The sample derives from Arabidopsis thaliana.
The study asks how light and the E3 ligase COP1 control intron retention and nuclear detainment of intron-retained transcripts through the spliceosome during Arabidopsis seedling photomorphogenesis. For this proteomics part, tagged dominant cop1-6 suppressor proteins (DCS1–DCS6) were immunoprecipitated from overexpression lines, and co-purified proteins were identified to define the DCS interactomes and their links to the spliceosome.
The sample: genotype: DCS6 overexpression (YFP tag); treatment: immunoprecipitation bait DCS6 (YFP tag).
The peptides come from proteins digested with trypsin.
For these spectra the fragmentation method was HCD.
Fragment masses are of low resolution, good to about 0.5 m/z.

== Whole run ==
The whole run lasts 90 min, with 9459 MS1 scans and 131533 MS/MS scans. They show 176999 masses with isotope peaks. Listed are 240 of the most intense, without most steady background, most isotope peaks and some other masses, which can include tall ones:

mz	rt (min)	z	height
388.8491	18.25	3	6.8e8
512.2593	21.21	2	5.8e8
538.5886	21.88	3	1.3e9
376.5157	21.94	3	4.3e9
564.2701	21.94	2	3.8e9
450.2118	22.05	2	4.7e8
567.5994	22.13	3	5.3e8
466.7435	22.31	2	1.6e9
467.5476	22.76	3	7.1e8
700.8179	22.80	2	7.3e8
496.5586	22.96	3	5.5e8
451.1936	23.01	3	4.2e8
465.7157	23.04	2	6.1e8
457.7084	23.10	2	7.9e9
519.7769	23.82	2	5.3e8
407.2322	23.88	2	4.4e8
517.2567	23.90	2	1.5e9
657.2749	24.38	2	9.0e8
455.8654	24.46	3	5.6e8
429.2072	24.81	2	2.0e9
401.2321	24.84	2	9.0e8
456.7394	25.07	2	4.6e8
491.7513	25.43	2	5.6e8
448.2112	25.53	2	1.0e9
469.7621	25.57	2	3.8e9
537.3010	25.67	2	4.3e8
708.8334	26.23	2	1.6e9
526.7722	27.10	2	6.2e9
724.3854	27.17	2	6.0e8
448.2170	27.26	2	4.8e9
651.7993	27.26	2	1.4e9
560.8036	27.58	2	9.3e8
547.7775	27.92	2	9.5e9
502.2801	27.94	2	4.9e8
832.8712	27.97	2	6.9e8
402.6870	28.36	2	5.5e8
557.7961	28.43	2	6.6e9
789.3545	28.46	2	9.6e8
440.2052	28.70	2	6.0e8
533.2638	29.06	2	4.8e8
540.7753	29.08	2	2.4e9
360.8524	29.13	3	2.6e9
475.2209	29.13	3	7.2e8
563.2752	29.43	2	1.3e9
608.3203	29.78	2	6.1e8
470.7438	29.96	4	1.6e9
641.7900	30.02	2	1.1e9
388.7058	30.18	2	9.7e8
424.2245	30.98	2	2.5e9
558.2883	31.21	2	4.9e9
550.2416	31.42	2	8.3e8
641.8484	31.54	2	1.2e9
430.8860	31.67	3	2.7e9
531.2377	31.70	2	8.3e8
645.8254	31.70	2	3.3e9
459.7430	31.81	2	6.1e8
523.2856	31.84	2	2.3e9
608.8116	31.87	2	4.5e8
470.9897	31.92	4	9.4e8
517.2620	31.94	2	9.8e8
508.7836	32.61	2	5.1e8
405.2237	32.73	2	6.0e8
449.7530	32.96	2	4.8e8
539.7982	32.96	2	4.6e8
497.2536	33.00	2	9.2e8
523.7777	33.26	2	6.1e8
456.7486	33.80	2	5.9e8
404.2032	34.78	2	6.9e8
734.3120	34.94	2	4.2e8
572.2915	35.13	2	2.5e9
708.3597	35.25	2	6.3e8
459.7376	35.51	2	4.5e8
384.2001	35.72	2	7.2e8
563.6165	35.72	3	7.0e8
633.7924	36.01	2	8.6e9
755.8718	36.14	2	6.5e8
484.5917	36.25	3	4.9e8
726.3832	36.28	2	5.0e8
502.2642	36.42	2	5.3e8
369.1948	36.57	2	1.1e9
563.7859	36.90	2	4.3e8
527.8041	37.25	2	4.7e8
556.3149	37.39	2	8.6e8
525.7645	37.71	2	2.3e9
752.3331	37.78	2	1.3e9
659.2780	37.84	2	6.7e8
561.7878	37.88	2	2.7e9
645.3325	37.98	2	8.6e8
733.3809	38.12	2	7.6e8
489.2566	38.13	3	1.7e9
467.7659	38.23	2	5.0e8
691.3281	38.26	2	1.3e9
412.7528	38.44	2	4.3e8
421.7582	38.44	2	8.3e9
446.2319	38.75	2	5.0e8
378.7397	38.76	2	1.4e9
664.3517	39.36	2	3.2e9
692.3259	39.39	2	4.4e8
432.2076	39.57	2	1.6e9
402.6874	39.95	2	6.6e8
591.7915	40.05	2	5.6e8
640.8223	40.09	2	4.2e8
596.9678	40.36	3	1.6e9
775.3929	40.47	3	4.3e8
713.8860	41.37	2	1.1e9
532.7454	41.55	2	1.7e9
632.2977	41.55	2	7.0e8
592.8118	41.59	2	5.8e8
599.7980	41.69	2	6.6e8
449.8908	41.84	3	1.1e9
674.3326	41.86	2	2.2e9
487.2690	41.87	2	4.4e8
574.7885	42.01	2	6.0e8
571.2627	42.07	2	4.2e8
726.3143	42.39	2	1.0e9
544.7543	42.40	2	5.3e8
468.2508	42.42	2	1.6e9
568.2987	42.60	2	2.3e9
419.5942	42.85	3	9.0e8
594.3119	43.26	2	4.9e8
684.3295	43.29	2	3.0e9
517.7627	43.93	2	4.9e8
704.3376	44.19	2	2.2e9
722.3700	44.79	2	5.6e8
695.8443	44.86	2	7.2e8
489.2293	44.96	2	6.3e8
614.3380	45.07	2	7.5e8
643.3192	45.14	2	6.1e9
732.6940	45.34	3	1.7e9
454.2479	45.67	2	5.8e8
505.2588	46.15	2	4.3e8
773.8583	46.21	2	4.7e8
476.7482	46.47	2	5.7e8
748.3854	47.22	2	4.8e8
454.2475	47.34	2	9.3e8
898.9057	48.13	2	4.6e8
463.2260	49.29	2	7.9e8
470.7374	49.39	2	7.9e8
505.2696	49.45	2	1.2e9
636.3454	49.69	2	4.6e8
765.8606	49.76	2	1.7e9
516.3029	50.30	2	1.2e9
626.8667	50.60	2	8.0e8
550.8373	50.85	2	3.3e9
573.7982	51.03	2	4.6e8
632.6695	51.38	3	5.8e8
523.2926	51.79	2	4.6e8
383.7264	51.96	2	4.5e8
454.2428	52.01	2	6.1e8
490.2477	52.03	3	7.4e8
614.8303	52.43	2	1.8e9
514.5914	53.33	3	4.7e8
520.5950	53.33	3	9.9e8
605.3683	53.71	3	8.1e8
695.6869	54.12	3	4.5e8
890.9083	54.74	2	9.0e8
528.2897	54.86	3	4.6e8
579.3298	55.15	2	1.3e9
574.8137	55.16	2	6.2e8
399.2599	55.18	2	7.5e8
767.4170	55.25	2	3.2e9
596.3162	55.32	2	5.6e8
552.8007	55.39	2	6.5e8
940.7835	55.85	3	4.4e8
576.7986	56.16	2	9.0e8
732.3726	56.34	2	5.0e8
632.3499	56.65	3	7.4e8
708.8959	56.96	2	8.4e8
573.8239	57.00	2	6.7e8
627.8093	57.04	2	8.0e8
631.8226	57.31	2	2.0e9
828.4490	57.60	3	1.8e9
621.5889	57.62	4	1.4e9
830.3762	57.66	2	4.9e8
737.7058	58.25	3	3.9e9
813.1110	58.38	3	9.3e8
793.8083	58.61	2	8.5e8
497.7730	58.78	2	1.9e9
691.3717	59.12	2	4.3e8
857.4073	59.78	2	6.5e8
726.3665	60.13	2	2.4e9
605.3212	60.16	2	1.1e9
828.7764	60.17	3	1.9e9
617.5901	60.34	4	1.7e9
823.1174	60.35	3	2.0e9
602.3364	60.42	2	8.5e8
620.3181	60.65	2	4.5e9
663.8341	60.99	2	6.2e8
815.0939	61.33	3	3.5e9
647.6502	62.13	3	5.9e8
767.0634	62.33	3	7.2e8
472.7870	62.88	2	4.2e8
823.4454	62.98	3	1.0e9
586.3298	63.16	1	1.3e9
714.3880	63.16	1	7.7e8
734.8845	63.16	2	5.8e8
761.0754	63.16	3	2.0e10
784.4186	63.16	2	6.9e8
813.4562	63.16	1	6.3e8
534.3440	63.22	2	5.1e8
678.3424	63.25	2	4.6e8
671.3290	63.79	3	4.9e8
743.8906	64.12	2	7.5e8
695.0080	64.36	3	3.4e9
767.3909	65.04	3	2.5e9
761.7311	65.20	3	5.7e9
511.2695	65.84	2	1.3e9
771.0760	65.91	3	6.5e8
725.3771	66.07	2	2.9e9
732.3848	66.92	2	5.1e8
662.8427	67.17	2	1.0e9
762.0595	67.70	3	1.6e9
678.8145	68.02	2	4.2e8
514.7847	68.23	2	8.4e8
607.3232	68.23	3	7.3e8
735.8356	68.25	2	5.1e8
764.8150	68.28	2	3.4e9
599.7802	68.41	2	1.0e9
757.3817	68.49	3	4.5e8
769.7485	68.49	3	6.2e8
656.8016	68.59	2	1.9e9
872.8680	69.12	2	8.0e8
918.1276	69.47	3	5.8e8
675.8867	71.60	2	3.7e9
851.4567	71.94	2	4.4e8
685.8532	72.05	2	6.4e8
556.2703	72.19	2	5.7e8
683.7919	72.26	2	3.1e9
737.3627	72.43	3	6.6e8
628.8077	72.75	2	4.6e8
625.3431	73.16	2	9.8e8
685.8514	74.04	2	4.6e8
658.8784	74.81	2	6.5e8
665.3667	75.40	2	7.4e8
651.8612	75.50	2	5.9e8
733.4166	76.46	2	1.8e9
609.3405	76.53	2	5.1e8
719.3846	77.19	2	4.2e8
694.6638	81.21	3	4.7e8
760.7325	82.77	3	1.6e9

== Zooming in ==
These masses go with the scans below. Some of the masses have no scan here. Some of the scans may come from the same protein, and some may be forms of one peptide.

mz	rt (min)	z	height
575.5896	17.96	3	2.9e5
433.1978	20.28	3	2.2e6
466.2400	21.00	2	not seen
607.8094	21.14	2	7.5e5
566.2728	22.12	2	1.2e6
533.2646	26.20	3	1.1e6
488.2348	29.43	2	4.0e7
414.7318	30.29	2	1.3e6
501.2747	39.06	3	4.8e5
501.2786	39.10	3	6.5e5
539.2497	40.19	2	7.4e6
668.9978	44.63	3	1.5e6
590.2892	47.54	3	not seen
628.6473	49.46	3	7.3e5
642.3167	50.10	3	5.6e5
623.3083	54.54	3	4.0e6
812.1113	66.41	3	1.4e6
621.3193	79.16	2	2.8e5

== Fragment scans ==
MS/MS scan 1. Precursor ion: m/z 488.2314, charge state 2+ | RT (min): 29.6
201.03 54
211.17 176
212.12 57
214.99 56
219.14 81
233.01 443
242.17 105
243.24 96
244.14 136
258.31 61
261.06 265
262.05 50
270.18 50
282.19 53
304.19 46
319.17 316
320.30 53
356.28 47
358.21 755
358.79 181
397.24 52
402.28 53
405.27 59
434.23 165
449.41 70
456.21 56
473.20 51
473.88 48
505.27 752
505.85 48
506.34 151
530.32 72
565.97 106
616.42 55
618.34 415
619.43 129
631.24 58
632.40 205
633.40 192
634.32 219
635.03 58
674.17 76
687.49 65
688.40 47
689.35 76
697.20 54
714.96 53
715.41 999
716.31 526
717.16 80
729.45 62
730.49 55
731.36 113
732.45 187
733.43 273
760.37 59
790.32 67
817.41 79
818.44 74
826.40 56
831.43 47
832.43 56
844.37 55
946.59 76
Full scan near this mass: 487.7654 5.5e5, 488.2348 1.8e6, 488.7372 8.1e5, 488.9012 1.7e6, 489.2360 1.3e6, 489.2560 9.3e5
What each peak is: 233.01 is a2 | 261.06 is b2 | 319.17 is y3 | 358.21 is b3 | 434.23 is y4 | 505.27 is y5 | 618.34 is y6 | 619.43 is y6 iso1 | 715.41 is y7 | 716.31 is y7 iso1 | 826.40 is y8-H2O | 844.37 is y8
Rank 1: MEPLADGSR [0.99]
From: Glutamate synthase 1 [NADH], chloroplastic (GLT1, Q9LV03)

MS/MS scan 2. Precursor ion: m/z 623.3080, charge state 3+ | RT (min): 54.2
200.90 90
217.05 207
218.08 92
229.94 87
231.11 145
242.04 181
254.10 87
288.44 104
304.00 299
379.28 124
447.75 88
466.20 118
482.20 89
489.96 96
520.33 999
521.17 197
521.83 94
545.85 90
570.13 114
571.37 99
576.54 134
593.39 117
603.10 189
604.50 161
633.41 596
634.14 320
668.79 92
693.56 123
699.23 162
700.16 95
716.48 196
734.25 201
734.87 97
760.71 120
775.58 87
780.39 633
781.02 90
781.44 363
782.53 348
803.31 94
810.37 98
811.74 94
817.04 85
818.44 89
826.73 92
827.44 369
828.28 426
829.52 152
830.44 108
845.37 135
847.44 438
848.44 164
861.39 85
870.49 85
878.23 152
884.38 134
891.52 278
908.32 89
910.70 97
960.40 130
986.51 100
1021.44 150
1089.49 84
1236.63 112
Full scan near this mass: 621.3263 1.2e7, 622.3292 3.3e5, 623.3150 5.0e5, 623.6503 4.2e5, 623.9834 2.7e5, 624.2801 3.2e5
What each peak is: 217.05 is a2 or y3 2+ | 304.00 is y2 | 520.33 is y4 | 521.17 is y4 iso1 | 633.41 is y5 | 780.39 is y6 | 847.44 is b7 or b14 2+ | 878.23 is y14 2+ | 908.32 is y7 | 960.40 is b8 | 1021.44 is y8
Rank 1: LMDKETELQFISEER [0.99]
From: Interactor of constitutive active ROPs 3 (ICR3, Q9LSS5)

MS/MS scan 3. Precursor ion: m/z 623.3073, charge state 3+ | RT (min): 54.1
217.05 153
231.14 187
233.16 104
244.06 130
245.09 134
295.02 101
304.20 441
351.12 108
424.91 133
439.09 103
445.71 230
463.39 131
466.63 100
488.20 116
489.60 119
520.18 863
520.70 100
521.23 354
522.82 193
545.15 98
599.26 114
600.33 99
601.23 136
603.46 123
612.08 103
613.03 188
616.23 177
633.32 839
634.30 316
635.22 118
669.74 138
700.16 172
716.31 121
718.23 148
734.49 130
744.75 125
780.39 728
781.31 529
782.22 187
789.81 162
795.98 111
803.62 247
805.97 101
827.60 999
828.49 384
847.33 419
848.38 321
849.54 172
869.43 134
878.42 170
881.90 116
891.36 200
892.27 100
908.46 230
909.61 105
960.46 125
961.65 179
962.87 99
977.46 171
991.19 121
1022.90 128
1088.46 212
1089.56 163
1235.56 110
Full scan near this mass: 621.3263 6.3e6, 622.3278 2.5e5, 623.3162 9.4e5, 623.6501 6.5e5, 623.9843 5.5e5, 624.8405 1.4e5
The same precursor as scan 2 and at about the same time. Shared peaks include scan 2's b8, y2, y4, y5, y6 and y7.
What each peak is: 217.05 is a2 or y3 2+ | 245.09 is b2 | 304.20 is y2 | 488.20 is b4 | 520.18 is y4 | 599.26 is b5-H2O | 633.32 is y5 | 634.30 is y5 iso1 | 718.23 is b12 2+ or b6 | 780.39 is y6 | 847.33 is b7 or b14 2+ | 908.46 is y7 | 909.61 is y7 iso1 | 960.46 is b8 | 1088.46 is b9 | 1089.56 is b9 iso1 | 1235.56 is b10
Rank 1: LMDKETELQFISEER [0.99]
From: Interactor of constitutive active ROPs 3 (ICR3, Q9LSS5)

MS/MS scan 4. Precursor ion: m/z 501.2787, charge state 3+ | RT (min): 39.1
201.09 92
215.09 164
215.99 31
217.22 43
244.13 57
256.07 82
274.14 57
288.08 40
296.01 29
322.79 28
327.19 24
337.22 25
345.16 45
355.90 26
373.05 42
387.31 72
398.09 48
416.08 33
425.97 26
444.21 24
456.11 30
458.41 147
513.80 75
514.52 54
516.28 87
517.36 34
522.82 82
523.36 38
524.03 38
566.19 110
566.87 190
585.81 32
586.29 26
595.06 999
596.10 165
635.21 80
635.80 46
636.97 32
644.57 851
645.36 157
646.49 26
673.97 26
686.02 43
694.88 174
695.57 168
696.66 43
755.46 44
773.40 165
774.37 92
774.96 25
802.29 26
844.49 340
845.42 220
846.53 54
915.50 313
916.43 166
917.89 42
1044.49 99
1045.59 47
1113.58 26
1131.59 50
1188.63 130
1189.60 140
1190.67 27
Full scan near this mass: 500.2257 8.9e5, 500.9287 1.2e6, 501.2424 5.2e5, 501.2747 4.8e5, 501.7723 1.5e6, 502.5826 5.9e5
What each peak is: 215.09 is b2 | 288.08 is y2 | 322.79 is y5 2+ | 458.41 is y8 2+ | 513.80 is y9-H2O 2+ | 516.28 is y4 | 517.36 is y4 iso1 | 522.82 is y9 2+ | 566.19 is y10 2+ | 585.81 is y11-H2O 2+ | 595.06 is y11 2+ | 644.57 is y12 2+ | 694.88 is y13 2+ | 755.46 is y6-H2O | 773.40 is y6 | 774.37 is y6 iso1 | 844.49 is y7 | 845.42 is y7 iso1 | 915.50 is y8 | 916.43 is y8 iso1 | 1044.49 is y9 | 1045.59 is y9 iso1 | 1113.58 is y10-H2O | 1131.59 is y10 | 1188.63 is y11
Rank 1: LTVGSEAAEKEVIR [0.99]
From: SIT4 phosphatase-associated family protein (At1g30470, F4I6B2)

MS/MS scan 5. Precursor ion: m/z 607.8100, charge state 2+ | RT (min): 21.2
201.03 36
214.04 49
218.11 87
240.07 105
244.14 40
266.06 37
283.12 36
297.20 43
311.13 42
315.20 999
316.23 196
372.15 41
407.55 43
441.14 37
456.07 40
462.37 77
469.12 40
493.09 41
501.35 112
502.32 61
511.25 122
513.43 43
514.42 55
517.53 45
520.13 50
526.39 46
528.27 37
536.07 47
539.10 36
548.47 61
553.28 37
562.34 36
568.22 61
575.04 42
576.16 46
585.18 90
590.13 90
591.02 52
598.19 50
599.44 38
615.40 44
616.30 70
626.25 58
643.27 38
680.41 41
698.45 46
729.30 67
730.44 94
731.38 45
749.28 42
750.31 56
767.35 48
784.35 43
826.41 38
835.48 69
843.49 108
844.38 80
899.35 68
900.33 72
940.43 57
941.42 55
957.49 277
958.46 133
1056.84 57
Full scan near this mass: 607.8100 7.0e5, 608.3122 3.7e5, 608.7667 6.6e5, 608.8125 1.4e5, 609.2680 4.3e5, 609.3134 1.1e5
What each peak is: 218.11 is y2 | 240.07 is b3-H2O | 297.20 is y3-H2O | 315.20 is y3 | 372.15 is b4 | 469.12 is b5-NH3 | 501.35 is y5 | 615.40 is y6 | 729.30 is y7 | 784.35 is b8-NH3 | 826.41 is y8-NH3 | 843.49 is y8 | 900.33 is b9 | 940.43 is y9-NH3 | 957.49 is y9 | 958.46 is y9 iso1
Rank 1: ASVNNNNSVPAK [0.99]
From: CBS domain-containing protein CBSX2, chloroplastic (CBSX2, Q9C5D0)

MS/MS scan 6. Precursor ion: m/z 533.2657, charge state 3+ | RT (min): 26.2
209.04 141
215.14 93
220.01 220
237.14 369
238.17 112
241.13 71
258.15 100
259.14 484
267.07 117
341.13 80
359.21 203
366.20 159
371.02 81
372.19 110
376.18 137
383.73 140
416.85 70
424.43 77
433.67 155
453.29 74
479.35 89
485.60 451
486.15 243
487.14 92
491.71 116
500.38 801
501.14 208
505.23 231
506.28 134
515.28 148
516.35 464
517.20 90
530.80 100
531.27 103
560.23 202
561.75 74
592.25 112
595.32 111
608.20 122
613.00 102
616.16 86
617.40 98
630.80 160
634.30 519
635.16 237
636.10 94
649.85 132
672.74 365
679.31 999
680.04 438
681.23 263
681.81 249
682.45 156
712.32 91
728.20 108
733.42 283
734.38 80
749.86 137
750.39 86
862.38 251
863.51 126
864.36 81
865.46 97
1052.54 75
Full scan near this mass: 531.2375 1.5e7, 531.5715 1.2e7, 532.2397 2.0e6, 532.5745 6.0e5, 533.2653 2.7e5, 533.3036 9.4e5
What each peak is: 237.14 is b2 | 366.20 is b3 | 376.18 is y3 | 424.43 is b7-H2O 2+ | 479.35 is b4 | 500.38 is y12 3+ | 505.23 is y4 | 560.23 is y9 2+ | 634.30 is y5 | 635.16 is y5 iso1 | 681.81 is y11 2+ | 712.32 is b12 2+ | 733.42 is y6 | 734.38 is y6 iso1 | 749.86 is y12 2+ | 862.38 is y7 | 863.51 is y7 iso1 | 865.46 is b7
Rank 1: VHELEKEVEESNR [0.99]
From: Putative WEB family protein At1g65010, chloroplastic (At1g65010, F4I8B9)

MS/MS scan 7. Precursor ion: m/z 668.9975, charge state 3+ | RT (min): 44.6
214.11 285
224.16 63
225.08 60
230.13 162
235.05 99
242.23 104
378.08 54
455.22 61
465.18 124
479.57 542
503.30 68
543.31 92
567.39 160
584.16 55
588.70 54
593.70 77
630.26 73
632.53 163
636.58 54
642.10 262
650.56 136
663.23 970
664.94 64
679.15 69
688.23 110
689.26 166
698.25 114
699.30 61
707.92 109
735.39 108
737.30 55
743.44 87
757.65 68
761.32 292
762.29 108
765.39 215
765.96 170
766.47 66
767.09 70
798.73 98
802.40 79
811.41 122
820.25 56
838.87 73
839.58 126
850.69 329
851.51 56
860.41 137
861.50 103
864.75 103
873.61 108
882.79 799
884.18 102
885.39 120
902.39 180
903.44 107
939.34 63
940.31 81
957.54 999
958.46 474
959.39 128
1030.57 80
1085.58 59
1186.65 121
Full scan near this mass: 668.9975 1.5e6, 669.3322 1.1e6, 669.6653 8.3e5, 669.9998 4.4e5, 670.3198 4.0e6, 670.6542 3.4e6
What each peak is: 214.11 is a2 | 224.16 is b2-H2O | 242.23 is b2 or y2-H2O | 479.57 is y8 2+ | 503.30 is y4 | 543.31 is y9 2+ | 593.70 is y10 2+ | 650.56 is y11 2+ | 663.23 is p-H2O 3+ | 688.23 is b6-H2O | 689.26 is b6-NH3 | 707.92 is y12 2+ | 761.32 is y6 | 762.29 is y6 iso1 | 765.39 is y13 2+ | 802.40 is b7-NH3 | 838.87 is y14 2+ | 860.41 is y7 | 873.61 is b15 2+ or y15-H2O 2+ | 882.79 is y15 2+ | 902.39 is b8-H2O | 903.44 is b8-H2O iso1 | 957.54 is y8 | 958.46 is y8 iso1 | 1030.57 is b9-H2O | 1085.58 is y9 | 1186.65 is y10
Rank 1: QLSM(ox)DDLTKPVEEENIK [0.99]
From: Vesicle-fusing ATPase (NSF, Q9M0Y8)

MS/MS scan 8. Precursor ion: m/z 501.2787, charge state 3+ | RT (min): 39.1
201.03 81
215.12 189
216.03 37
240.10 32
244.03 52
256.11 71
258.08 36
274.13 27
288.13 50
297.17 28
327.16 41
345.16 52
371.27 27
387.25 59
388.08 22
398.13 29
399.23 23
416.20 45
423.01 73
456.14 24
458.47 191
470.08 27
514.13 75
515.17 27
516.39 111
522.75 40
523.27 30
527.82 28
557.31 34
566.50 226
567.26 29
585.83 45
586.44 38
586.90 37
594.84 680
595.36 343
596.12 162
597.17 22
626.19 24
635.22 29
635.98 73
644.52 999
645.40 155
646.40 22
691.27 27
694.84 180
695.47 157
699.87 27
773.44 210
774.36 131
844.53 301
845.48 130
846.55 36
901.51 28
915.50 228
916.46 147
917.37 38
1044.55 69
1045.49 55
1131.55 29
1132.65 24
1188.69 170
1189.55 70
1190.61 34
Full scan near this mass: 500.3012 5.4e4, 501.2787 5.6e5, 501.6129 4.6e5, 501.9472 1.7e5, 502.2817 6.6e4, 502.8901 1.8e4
Same precursor as scan 4 and at about the same time. The peaks in common include scan 4's y8 2+, y9, y9 2+, y10, y10 2+, y11, y11 2+ and y13 2+.
What each peak is: 215.12 is b2 | 371.27 is b4 | 423.01 is y7 2+ | 458.47 is y8 2+ | 516.39 is y4 | 522.75 is y9 2+ | 566.50 is y10 2+ | 594.84 is y11 2+ | 644.52 is y5 or y12 2+ | 694.84 is y13 2+ | 773.44 is y6 | 774.36 is y6 iso1 | 844.53 is y7 | 845.48 is y7 iso1 | 915.50 is y8 | 916.46 is y8 iso1 | 1044.55 is y9 | 1045.49 is y9 iso1 | 1131.55 is y10 | 1132.65 is y10 iso1 | 1188.69 is y11 | 1189.55 is y11 iso1
Rank 1: LTVGSEAAEKEVIR [0.99]
From: SIT4 phosphatase-associated family protein (At1g30470, F4I6B2)

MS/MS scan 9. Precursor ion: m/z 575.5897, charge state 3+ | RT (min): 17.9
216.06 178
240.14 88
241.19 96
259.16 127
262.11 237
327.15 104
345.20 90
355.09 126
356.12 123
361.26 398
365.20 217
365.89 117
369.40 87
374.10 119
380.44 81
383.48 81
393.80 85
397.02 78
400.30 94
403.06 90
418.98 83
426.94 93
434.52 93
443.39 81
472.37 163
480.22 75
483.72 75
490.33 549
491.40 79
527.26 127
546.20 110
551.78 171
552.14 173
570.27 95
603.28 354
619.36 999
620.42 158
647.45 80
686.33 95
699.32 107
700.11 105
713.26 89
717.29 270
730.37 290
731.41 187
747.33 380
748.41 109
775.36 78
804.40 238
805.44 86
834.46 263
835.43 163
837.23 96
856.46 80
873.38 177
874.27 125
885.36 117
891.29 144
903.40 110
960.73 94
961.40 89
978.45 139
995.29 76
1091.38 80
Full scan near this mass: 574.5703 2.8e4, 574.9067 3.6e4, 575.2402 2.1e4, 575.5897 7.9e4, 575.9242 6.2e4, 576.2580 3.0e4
What each peak is: 216.06 is b2 | 262.11 is y2 | 327.15 is b3-H2O | 345.20 is b3 | 361.26 is y3 | 393.80 is b7-H2O 2+ | 490.33 is y4 | 491.40 is y4 iso1 | 603.28 is b5 | 619.36 is y5 | 620.42 is y5 iso1 | 699.32 is b6-H2O | 717.29 is b6 | 730.37 is y6-NH3 | 747.33 is y6 | 748.41 is y6 iso1 | 804.40 is b7 | 805.44 is b7 iso1 | 834.46 is y7 | 835.43 is y7 iso1 | 873.38 is b8-H2O | 874.27 is b8-H2O iso1 | 978.45 is b9
Rank 1: KSEEENSSSQEEVSR [0.99]
From: Putative WEB family protein At1g65010, chloroplastic (At1g65010, F4I8B9)

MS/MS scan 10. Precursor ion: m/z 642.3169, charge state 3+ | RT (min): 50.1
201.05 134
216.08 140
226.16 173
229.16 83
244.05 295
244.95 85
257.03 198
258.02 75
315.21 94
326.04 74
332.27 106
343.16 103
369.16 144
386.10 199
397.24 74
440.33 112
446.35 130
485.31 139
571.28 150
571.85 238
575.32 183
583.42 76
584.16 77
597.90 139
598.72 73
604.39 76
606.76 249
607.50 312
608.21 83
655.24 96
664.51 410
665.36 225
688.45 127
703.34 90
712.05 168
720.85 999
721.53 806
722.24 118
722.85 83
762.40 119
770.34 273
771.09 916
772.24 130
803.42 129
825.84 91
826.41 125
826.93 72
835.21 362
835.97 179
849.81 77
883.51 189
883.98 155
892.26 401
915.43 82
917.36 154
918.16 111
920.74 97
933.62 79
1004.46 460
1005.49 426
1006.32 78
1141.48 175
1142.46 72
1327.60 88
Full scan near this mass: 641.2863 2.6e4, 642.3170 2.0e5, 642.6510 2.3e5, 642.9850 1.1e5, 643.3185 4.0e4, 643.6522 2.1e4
What each peak is: 229.16 is a3 | 257.03 is b3 | 369.16 is b4-NH3 | 386.10 is b4 | 446.35 is y4 | 485.31 is b5 | 571.28 is y10 2+ | 575.32 is y5 | 597.90 is y11-H2O 2+ | 606.76 is y11 2+ | 655.24 is y12-H2O 2+ | 664.51 is y12 2+ | 688.45 is y6 | 720.85 is y13 2+ | 770.34 is y14 2+ | 803.42 is y7 | 825.84 is y15-H2O 2+ | 835.21 is y15 2+ | 892.26 is y16 2+ | 917.36 is y8 | 918.16 is y8 iso1 | 1004.46 is y9 | 1141.48 is y10 | 1142.46 is y10 iso1 | 1327.60 is y12
Rank 1: AANEVLDAHSNDIESALR [0.99]
From: Protein ALTERED SEED GERMINATION 2 (ASG2, Q94BQ3)

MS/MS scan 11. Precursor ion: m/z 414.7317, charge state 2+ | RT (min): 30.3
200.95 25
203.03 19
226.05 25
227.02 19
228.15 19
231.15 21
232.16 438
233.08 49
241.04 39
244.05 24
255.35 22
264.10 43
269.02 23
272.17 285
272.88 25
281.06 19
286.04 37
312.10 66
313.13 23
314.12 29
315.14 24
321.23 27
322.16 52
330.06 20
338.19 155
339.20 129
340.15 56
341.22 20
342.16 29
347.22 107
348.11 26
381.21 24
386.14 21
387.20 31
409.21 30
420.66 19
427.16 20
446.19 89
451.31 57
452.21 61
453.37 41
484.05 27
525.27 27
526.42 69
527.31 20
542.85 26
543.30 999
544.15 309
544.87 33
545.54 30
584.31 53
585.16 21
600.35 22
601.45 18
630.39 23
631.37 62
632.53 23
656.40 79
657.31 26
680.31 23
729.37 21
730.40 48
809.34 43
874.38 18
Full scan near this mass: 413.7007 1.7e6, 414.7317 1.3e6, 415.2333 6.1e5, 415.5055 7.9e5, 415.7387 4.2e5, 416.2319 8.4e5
What each peak is: 232.16 is y2 | 272.17 is y5 2+ | 347.22 is y3 | 446.19 is y4 | 525.27 is y5-H2O | 543.30 is y5 | 544.15 is y5 iso1 | 656.40 is y6 | 657.31 is y6 iso1
Rank 1: TAIPVDGR [0.99]
From: Calmodulin-binding heat-shock protein (Q9FHQ0)

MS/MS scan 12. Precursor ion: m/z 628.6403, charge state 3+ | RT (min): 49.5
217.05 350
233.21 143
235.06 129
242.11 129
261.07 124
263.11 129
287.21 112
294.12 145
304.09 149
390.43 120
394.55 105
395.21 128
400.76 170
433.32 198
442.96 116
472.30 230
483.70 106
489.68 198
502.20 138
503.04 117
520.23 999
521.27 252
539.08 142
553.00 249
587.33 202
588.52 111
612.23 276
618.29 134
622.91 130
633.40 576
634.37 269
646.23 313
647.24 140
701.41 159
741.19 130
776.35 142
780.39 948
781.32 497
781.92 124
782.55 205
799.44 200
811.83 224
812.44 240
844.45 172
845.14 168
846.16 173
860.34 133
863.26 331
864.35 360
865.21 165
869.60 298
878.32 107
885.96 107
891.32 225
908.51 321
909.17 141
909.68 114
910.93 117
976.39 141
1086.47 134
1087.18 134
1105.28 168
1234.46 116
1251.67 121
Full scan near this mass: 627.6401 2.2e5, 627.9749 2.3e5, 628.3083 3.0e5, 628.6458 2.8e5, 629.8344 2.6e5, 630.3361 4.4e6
Relative to scan 2, the neutral mass is about 16.00 Da heavier. Recurring here: that scan's y2, y4, y5, y6 and y7. Moved by the same mass, divided by the ion's charge: scan 2's b8 to 976.39, y14 2+ to 885.96.
What each peak is: 217.05 is y3 2+ | 233.21 is a2 | 287.21 is y2-NH3 | 304.09 is y2 | 433.32 is y3 | 520.23 is y4 | 521.27 is y4 iso1 | 553.00 is b9 2+ | 622.91 is p-H2O 3+ | 633.40 is y5 | 634.37 is y5 iso1 | 780.39 is y6 | 781.32 is y6 iso1 | 812.44 is y13 2+ | 863.26 is b7 | 885.96 is y14 2+ | 908.51 is y7 | 976.39 is b8 | 1251.67 is y10 or b10
Rank 1: LM(ox)DKETELQFISEER [0.99]
From: Interactor of constitutive active ROPs 3 (ICR3, Q9LSS5)

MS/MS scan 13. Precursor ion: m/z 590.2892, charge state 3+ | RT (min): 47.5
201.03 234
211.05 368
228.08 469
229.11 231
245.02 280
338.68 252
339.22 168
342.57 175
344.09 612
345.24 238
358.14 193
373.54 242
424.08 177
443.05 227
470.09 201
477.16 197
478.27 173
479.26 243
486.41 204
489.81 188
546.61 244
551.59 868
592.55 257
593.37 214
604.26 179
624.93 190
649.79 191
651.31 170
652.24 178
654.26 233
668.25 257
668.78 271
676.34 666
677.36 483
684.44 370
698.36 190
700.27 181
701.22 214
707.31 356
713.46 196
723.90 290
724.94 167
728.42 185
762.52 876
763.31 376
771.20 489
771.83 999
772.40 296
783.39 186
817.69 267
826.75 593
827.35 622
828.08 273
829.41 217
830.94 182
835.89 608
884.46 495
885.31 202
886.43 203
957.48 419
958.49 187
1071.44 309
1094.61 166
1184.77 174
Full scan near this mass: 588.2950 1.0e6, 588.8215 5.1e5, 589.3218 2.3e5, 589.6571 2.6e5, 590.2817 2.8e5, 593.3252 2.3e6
What each peak is: 211.05 is b2-NH3 | 228.08 is b2 | 339.22 is b3-H2O | 344.09 is y3 | 358.14 is y9 3+ | 479.26 is y8 2+ | 592.55 is b10 2+ or y10 2+ | 649.79 is y11 2+ | 698.36 is b6 | 700.27 is y6 | 707.31 is y12 2+ | 713.46 is b12 2+ | 771.83 is y13 2+ | 829.41 is y7 | 835.89 is y14 2+ | 957.48 is y8 | 958.49 is y8 iso1 | 1071.44 is y9
Rank 1: VQEDLLNKENELHGM [0.99]
From: Putative WEB family protein At1g65010, chloroplastic (At1g65010, F4I8B9)

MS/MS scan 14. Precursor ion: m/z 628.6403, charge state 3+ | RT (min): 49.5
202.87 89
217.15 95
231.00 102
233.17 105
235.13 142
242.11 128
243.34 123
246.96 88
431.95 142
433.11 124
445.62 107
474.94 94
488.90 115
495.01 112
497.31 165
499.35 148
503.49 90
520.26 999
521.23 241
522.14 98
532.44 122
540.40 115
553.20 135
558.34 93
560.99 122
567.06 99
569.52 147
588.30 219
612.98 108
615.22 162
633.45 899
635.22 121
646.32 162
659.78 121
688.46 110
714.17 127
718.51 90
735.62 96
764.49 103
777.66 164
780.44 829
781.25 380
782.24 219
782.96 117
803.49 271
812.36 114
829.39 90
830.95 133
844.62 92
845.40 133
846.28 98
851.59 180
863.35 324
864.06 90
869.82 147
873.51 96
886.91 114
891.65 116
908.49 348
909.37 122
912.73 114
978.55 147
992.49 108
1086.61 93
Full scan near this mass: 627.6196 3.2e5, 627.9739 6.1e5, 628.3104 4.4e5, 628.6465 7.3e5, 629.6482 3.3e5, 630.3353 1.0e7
Same precursor as scan 12 and at about the same time. The peaks in common include that scan's b7, y3 2+, y4, y5, y6, y7 and y13 2+.
What each peak is: 217.15 is y3 2+ | 233.17 is a2 | 488.90 is b8 2+ | 520.26 is y4 | 521.23 is y4 iso1 | 633.45 is y5 | 780.44 is y6 | 781.25 is y6 iso1 | 812.36 is y13 2+ | 845.40 is b7-H2O | 863.35 is b7 | 908.49 is y7 | 909.37 is y7 iso1
Rank 1: LM(ox)DKETELQFISEER [0.99]
From: Interactor of constitutive active ROPs 3 (ICR3, Q9LSS5)

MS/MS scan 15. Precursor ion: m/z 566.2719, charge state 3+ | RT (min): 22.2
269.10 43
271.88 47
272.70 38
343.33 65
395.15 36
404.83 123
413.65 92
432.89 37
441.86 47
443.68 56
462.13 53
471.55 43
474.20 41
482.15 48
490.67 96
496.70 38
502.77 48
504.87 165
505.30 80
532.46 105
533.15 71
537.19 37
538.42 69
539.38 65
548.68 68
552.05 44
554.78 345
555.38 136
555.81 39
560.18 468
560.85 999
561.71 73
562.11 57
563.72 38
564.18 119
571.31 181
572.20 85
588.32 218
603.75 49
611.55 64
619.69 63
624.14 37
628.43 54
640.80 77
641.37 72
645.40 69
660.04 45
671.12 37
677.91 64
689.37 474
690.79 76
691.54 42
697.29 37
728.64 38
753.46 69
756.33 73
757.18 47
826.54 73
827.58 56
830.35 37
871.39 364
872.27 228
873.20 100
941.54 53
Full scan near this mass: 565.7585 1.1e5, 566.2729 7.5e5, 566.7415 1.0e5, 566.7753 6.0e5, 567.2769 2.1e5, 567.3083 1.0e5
What each peak is: 343.33 is b3 | 404.83 is y7-H2O 2+ | 413.65 is y7 2+ | 474.20 is y4 | 490.67 is y13 3+ | 504.87 is b9 2+ | 555.38 is b10 2+ | 560.18 is p-H2O 3+ | 564.18 is y10 2+ | 571.31 is b5 | 572.20 is b5 iso1 | 588.32 is y5 | 640.80 is b12 2+ | 677.91 is y12 2+ | 689.37 is y6 | 756.33 is b7 | 871.39 is b8 | 872.27 is b8 iso1 | 941.54 is y8
Rank 1: RADVEGQDHTNGIER [0.99]
From: Vesicle-fusing ATPase (NSF, Q9M0Y8)

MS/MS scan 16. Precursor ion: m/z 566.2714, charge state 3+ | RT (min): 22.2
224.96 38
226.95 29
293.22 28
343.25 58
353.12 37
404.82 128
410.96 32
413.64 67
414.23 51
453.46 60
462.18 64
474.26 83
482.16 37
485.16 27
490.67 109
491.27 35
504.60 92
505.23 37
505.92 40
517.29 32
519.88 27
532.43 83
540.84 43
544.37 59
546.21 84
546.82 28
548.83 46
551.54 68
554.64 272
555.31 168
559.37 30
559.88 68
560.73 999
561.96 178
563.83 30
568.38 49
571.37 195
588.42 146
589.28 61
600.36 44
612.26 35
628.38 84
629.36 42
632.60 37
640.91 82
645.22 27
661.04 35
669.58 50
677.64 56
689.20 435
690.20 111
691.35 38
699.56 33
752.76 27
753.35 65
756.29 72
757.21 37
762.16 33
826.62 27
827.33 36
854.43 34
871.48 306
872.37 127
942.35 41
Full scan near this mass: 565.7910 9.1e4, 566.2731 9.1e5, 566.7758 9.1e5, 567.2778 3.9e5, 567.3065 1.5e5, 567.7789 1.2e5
The same precursor as scan 15 and at about the same time. Shared peaks include that scan's b8, b9 2+, b12 2+, y4, y5, y6, y10 2+ and y13 3+.
What each peak is: 343.25 is b3 | 404.82 is y7-H2O 2+ | 474.26 is y4 | 490.67 is y13 3+ | 504.60 is b9 2+ | 546.21 is b10-H2O 2+ | 560.73 is p-H2O 3+ | 563.83 is y10 2+ | 571.37 is b5 | 588.42 is y5 | 589.28 is y5 iso1 | 628.38 is b6 or y11 2+ | 640.91 is b12 2+ | 689.20 is y6 | 690.20 is y6 iso1 | 756.29 is b7 | 757.21 is b7 iso1 | 826.62 is y7 | 871.48 is b8 | 872.37 is b8 iso1
Rank 1: RADVEGQDHTNGIER [0.99]
From: Vesicle-fusing ATPase (NSF, Q9M0Y8)

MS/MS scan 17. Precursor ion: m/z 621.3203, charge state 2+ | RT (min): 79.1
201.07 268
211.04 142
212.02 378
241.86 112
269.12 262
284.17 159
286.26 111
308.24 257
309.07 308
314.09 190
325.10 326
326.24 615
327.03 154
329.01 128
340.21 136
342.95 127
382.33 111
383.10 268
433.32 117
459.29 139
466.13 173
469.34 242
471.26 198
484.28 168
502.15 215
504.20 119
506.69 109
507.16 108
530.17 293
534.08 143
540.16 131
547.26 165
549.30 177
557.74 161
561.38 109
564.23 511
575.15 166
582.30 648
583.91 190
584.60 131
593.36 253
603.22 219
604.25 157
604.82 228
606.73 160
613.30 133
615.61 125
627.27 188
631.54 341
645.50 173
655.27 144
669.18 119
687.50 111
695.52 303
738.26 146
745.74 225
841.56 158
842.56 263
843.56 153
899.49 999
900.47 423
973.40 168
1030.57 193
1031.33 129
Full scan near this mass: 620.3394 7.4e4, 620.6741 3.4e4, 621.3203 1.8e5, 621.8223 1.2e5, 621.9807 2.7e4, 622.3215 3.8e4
What each peak is: none made
Rank 1: unidentified

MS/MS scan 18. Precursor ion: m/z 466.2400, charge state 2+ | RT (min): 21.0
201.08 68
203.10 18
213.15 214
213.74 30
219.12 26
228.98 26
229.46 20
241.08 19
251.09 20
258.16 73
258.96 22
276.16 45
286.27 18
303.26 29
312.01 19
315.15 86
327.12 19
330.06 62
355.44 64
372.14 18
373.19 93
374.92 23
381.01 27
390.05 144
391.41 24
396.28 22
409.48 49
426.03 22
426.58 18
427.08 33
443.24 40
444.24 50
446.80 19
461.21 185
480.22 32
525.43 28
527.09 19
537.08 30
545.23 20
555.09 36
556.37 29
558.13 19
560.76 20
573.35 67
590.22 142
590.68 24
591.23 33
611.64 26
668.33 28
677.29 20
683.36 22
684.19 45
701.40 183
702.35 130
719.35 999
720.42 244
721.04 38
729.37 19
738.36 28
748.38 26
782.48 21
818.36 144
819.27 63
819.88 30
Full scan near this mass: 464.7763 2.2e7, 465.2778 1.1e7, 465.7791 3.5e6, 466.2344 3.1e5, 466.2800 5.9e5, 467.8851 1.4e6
What each peak is: 213.15 is b2 | 258.16 is y2-H2O | 276.16 is y2 | 373.19 is y3-NH3 | 390.05 is y3 | 444.24 is y4-NH3 | 461.21 is y4 | 590.22 is y5 | 719.35 is y6 | 720.42 is y6 iso1 | 818.36 is y7 | 819.27 is y7 iso1
Rank 1: LVEEANEK [0.99]
From: Putative WEB family protein At1g65010, chloroplastic (At1g65010, F4I8B9)

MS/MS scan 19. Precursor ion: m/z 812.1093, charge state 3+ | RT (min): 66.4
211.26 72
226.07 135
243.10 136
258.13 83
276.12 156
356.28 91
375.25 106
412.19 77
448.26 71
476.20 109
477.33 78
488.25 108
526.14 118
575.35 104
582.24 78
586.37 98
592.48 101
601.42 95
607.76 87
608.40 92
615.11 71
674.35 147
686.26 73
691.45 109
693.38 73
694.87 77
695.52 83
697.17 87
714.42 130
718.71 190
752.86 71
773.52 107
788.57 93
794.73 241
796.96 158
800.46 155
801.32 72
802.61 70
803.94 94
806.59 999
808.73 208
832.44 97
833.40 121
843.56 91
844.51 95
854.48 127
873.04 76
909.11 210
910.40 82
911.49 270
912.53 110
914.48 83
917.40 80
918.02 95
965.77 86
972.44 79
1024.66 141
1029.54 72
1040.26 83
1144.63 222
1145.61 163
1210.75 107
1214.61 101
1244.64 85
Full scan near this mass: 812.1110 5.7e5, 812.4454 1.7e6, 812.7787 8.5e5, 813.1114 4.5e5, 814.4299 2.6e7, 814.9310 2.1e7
What each peak is: 226.07 is b2-NH3 | 243.10 is b2 | 258.13 is y2-H2O | 276.12 is y2 | 356.28 is b3 | 375.25 is y3 | 476.20 is b4-NH3 | 488.25 is y4 | 582.24 is y16 3+ | 601.42 is y5 | 615.11 is y17 3+ | 674.35 is b6-NH3 | 691.45 is b6 | 808.73 is y15 2+ | 843.56 is y7 | 914.48 is y8 | 917.40 is b17 2+ | 1029.54 is y9 | 1040.26 is y19 2+ | 1144.63 is y10 | 1145.61 is y10 iso1
Rank 1: QNLHVVKPSTSVDDALELLVEK [0.99]
From: CBS domain-containing protein CBSX2, chloroplastic (CBSX2, Q9C5D0)

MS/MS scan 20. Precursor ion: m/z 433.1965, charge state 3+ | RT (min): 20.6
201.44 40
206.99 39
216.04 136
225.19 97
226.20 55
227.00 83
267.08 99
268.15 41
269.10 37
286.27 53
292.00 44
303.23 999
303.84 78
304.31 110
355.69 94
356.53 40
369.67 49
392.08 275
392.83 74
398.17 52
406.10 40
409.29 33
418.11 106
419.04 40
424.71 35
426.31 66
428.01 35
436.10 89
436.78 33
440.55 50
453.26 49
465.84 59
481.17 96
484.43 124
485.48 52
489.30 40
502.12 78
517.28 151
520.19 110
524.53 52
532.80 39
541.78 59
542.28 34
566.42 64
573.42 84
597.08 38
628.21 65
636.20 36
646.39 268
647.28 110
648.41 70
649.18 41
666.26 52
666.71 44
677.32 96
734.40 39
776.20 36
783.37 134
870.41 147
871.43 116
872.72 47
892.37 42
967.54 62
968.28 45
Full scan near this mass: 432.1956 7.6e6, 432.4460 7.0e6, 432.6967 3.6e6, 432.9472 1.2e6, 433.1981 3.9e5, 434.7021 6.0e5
What each peak is: 216.04 is b2 | 303.23 is y2 | 392.08 is y6 2+ | 418.11 is y3 | 419.04 is y3 iso1 | 436.10 is y7 2+ | 484.43 is y8 2+ | 517.28 is y4 | 541.78 is y9 2+ | 646.39 is y5 | 647.28 is y5 iso1 | 783.37 is y6 | 870.41 is y7 | 967.54 is y8
Rank 1: SQDPSHEVDQR [0.99]
From: Protein ALTERED SEED GERMINATION 2 (ASG2, Q94BQ3)

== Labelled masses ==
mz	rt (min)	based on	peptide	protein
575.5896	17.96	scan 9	KSEEENSSSQEEVSR	At1g65010
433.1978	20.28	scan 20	SQDPSHEVDQR	ASG2
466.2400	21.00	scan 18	LVEEANEK	At1g65010
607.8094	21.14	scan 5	ASVNNNNSVPAK	CBSX2
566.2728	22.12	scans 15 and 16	RADVEGQDHTNGIER	NSF
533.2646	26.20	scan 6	VHELEKEVEESNR	At1g65010
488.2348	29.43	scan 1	MEPLADGSR	GLT1
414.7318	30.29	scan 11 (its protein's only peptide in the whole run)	TAIPVDGR	Calmodulin-binding heat-shock protein (Q9FHQ0) (rests on one peptide)
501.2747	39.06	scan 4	LTVGSEAAEKEVIR	SIT4 phosphatase-associated family protein (F4I6B2)
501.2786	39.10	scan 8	LTVGSEAAEKEVIR	SIT4 phosphatase-associated family protein (F4I6B2)
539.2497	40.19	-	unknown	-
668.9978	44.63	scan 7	QLSM(ox)DDLTKPVEEENIK	NSF
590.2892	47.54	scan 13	VQEDLLNKENELHGM	At1g65010
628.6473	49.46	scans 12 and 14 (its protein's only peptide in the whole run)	LM(ox)DKETELQFISEER	ICR3 (rests on one peptide)
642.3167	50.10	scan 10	AANEVLDAHSNDIESALR	ASG2
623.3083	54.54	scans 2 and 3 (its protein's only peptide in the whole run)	LMDKETELQFISEER	ICR3 (rests on one peptide)
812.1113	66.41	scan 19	QNLHVVKPSTSVDDALELLVEK	CBSX2
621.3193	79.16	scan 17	unknown	-

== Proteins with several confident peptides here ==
- Scans 5 and 19: 2 peptides of CBS domain-containing protein CBSX2, chloroplastic (CBSX2, Q9C5D0). These scans cover residues 62-73 and 87-108 of its 238 residues.
- Scans 6, 9, 13 and 18: 4 peptides of Putative WEB family protein At1g65010, chloroplastic (At1g65010, F4I8B9). These scans cover residues 121-128, 316-328, 550-564 and 956-970 of its 1345 residues.
- Scans 7, 15 and 16: 2 peptides of Vesicle-fusing ATPase (NSF, Q9M0Y8). These scans cover residues 158-172 and 453-469 of its 742 residues.
- Scans 10 and 20: 2 peptides of Protein ALTERED SEED GERMINATION 2 (ASG2, Q94BQ3). These scans cover residues 19-29 and 387-404 of its 757 residues.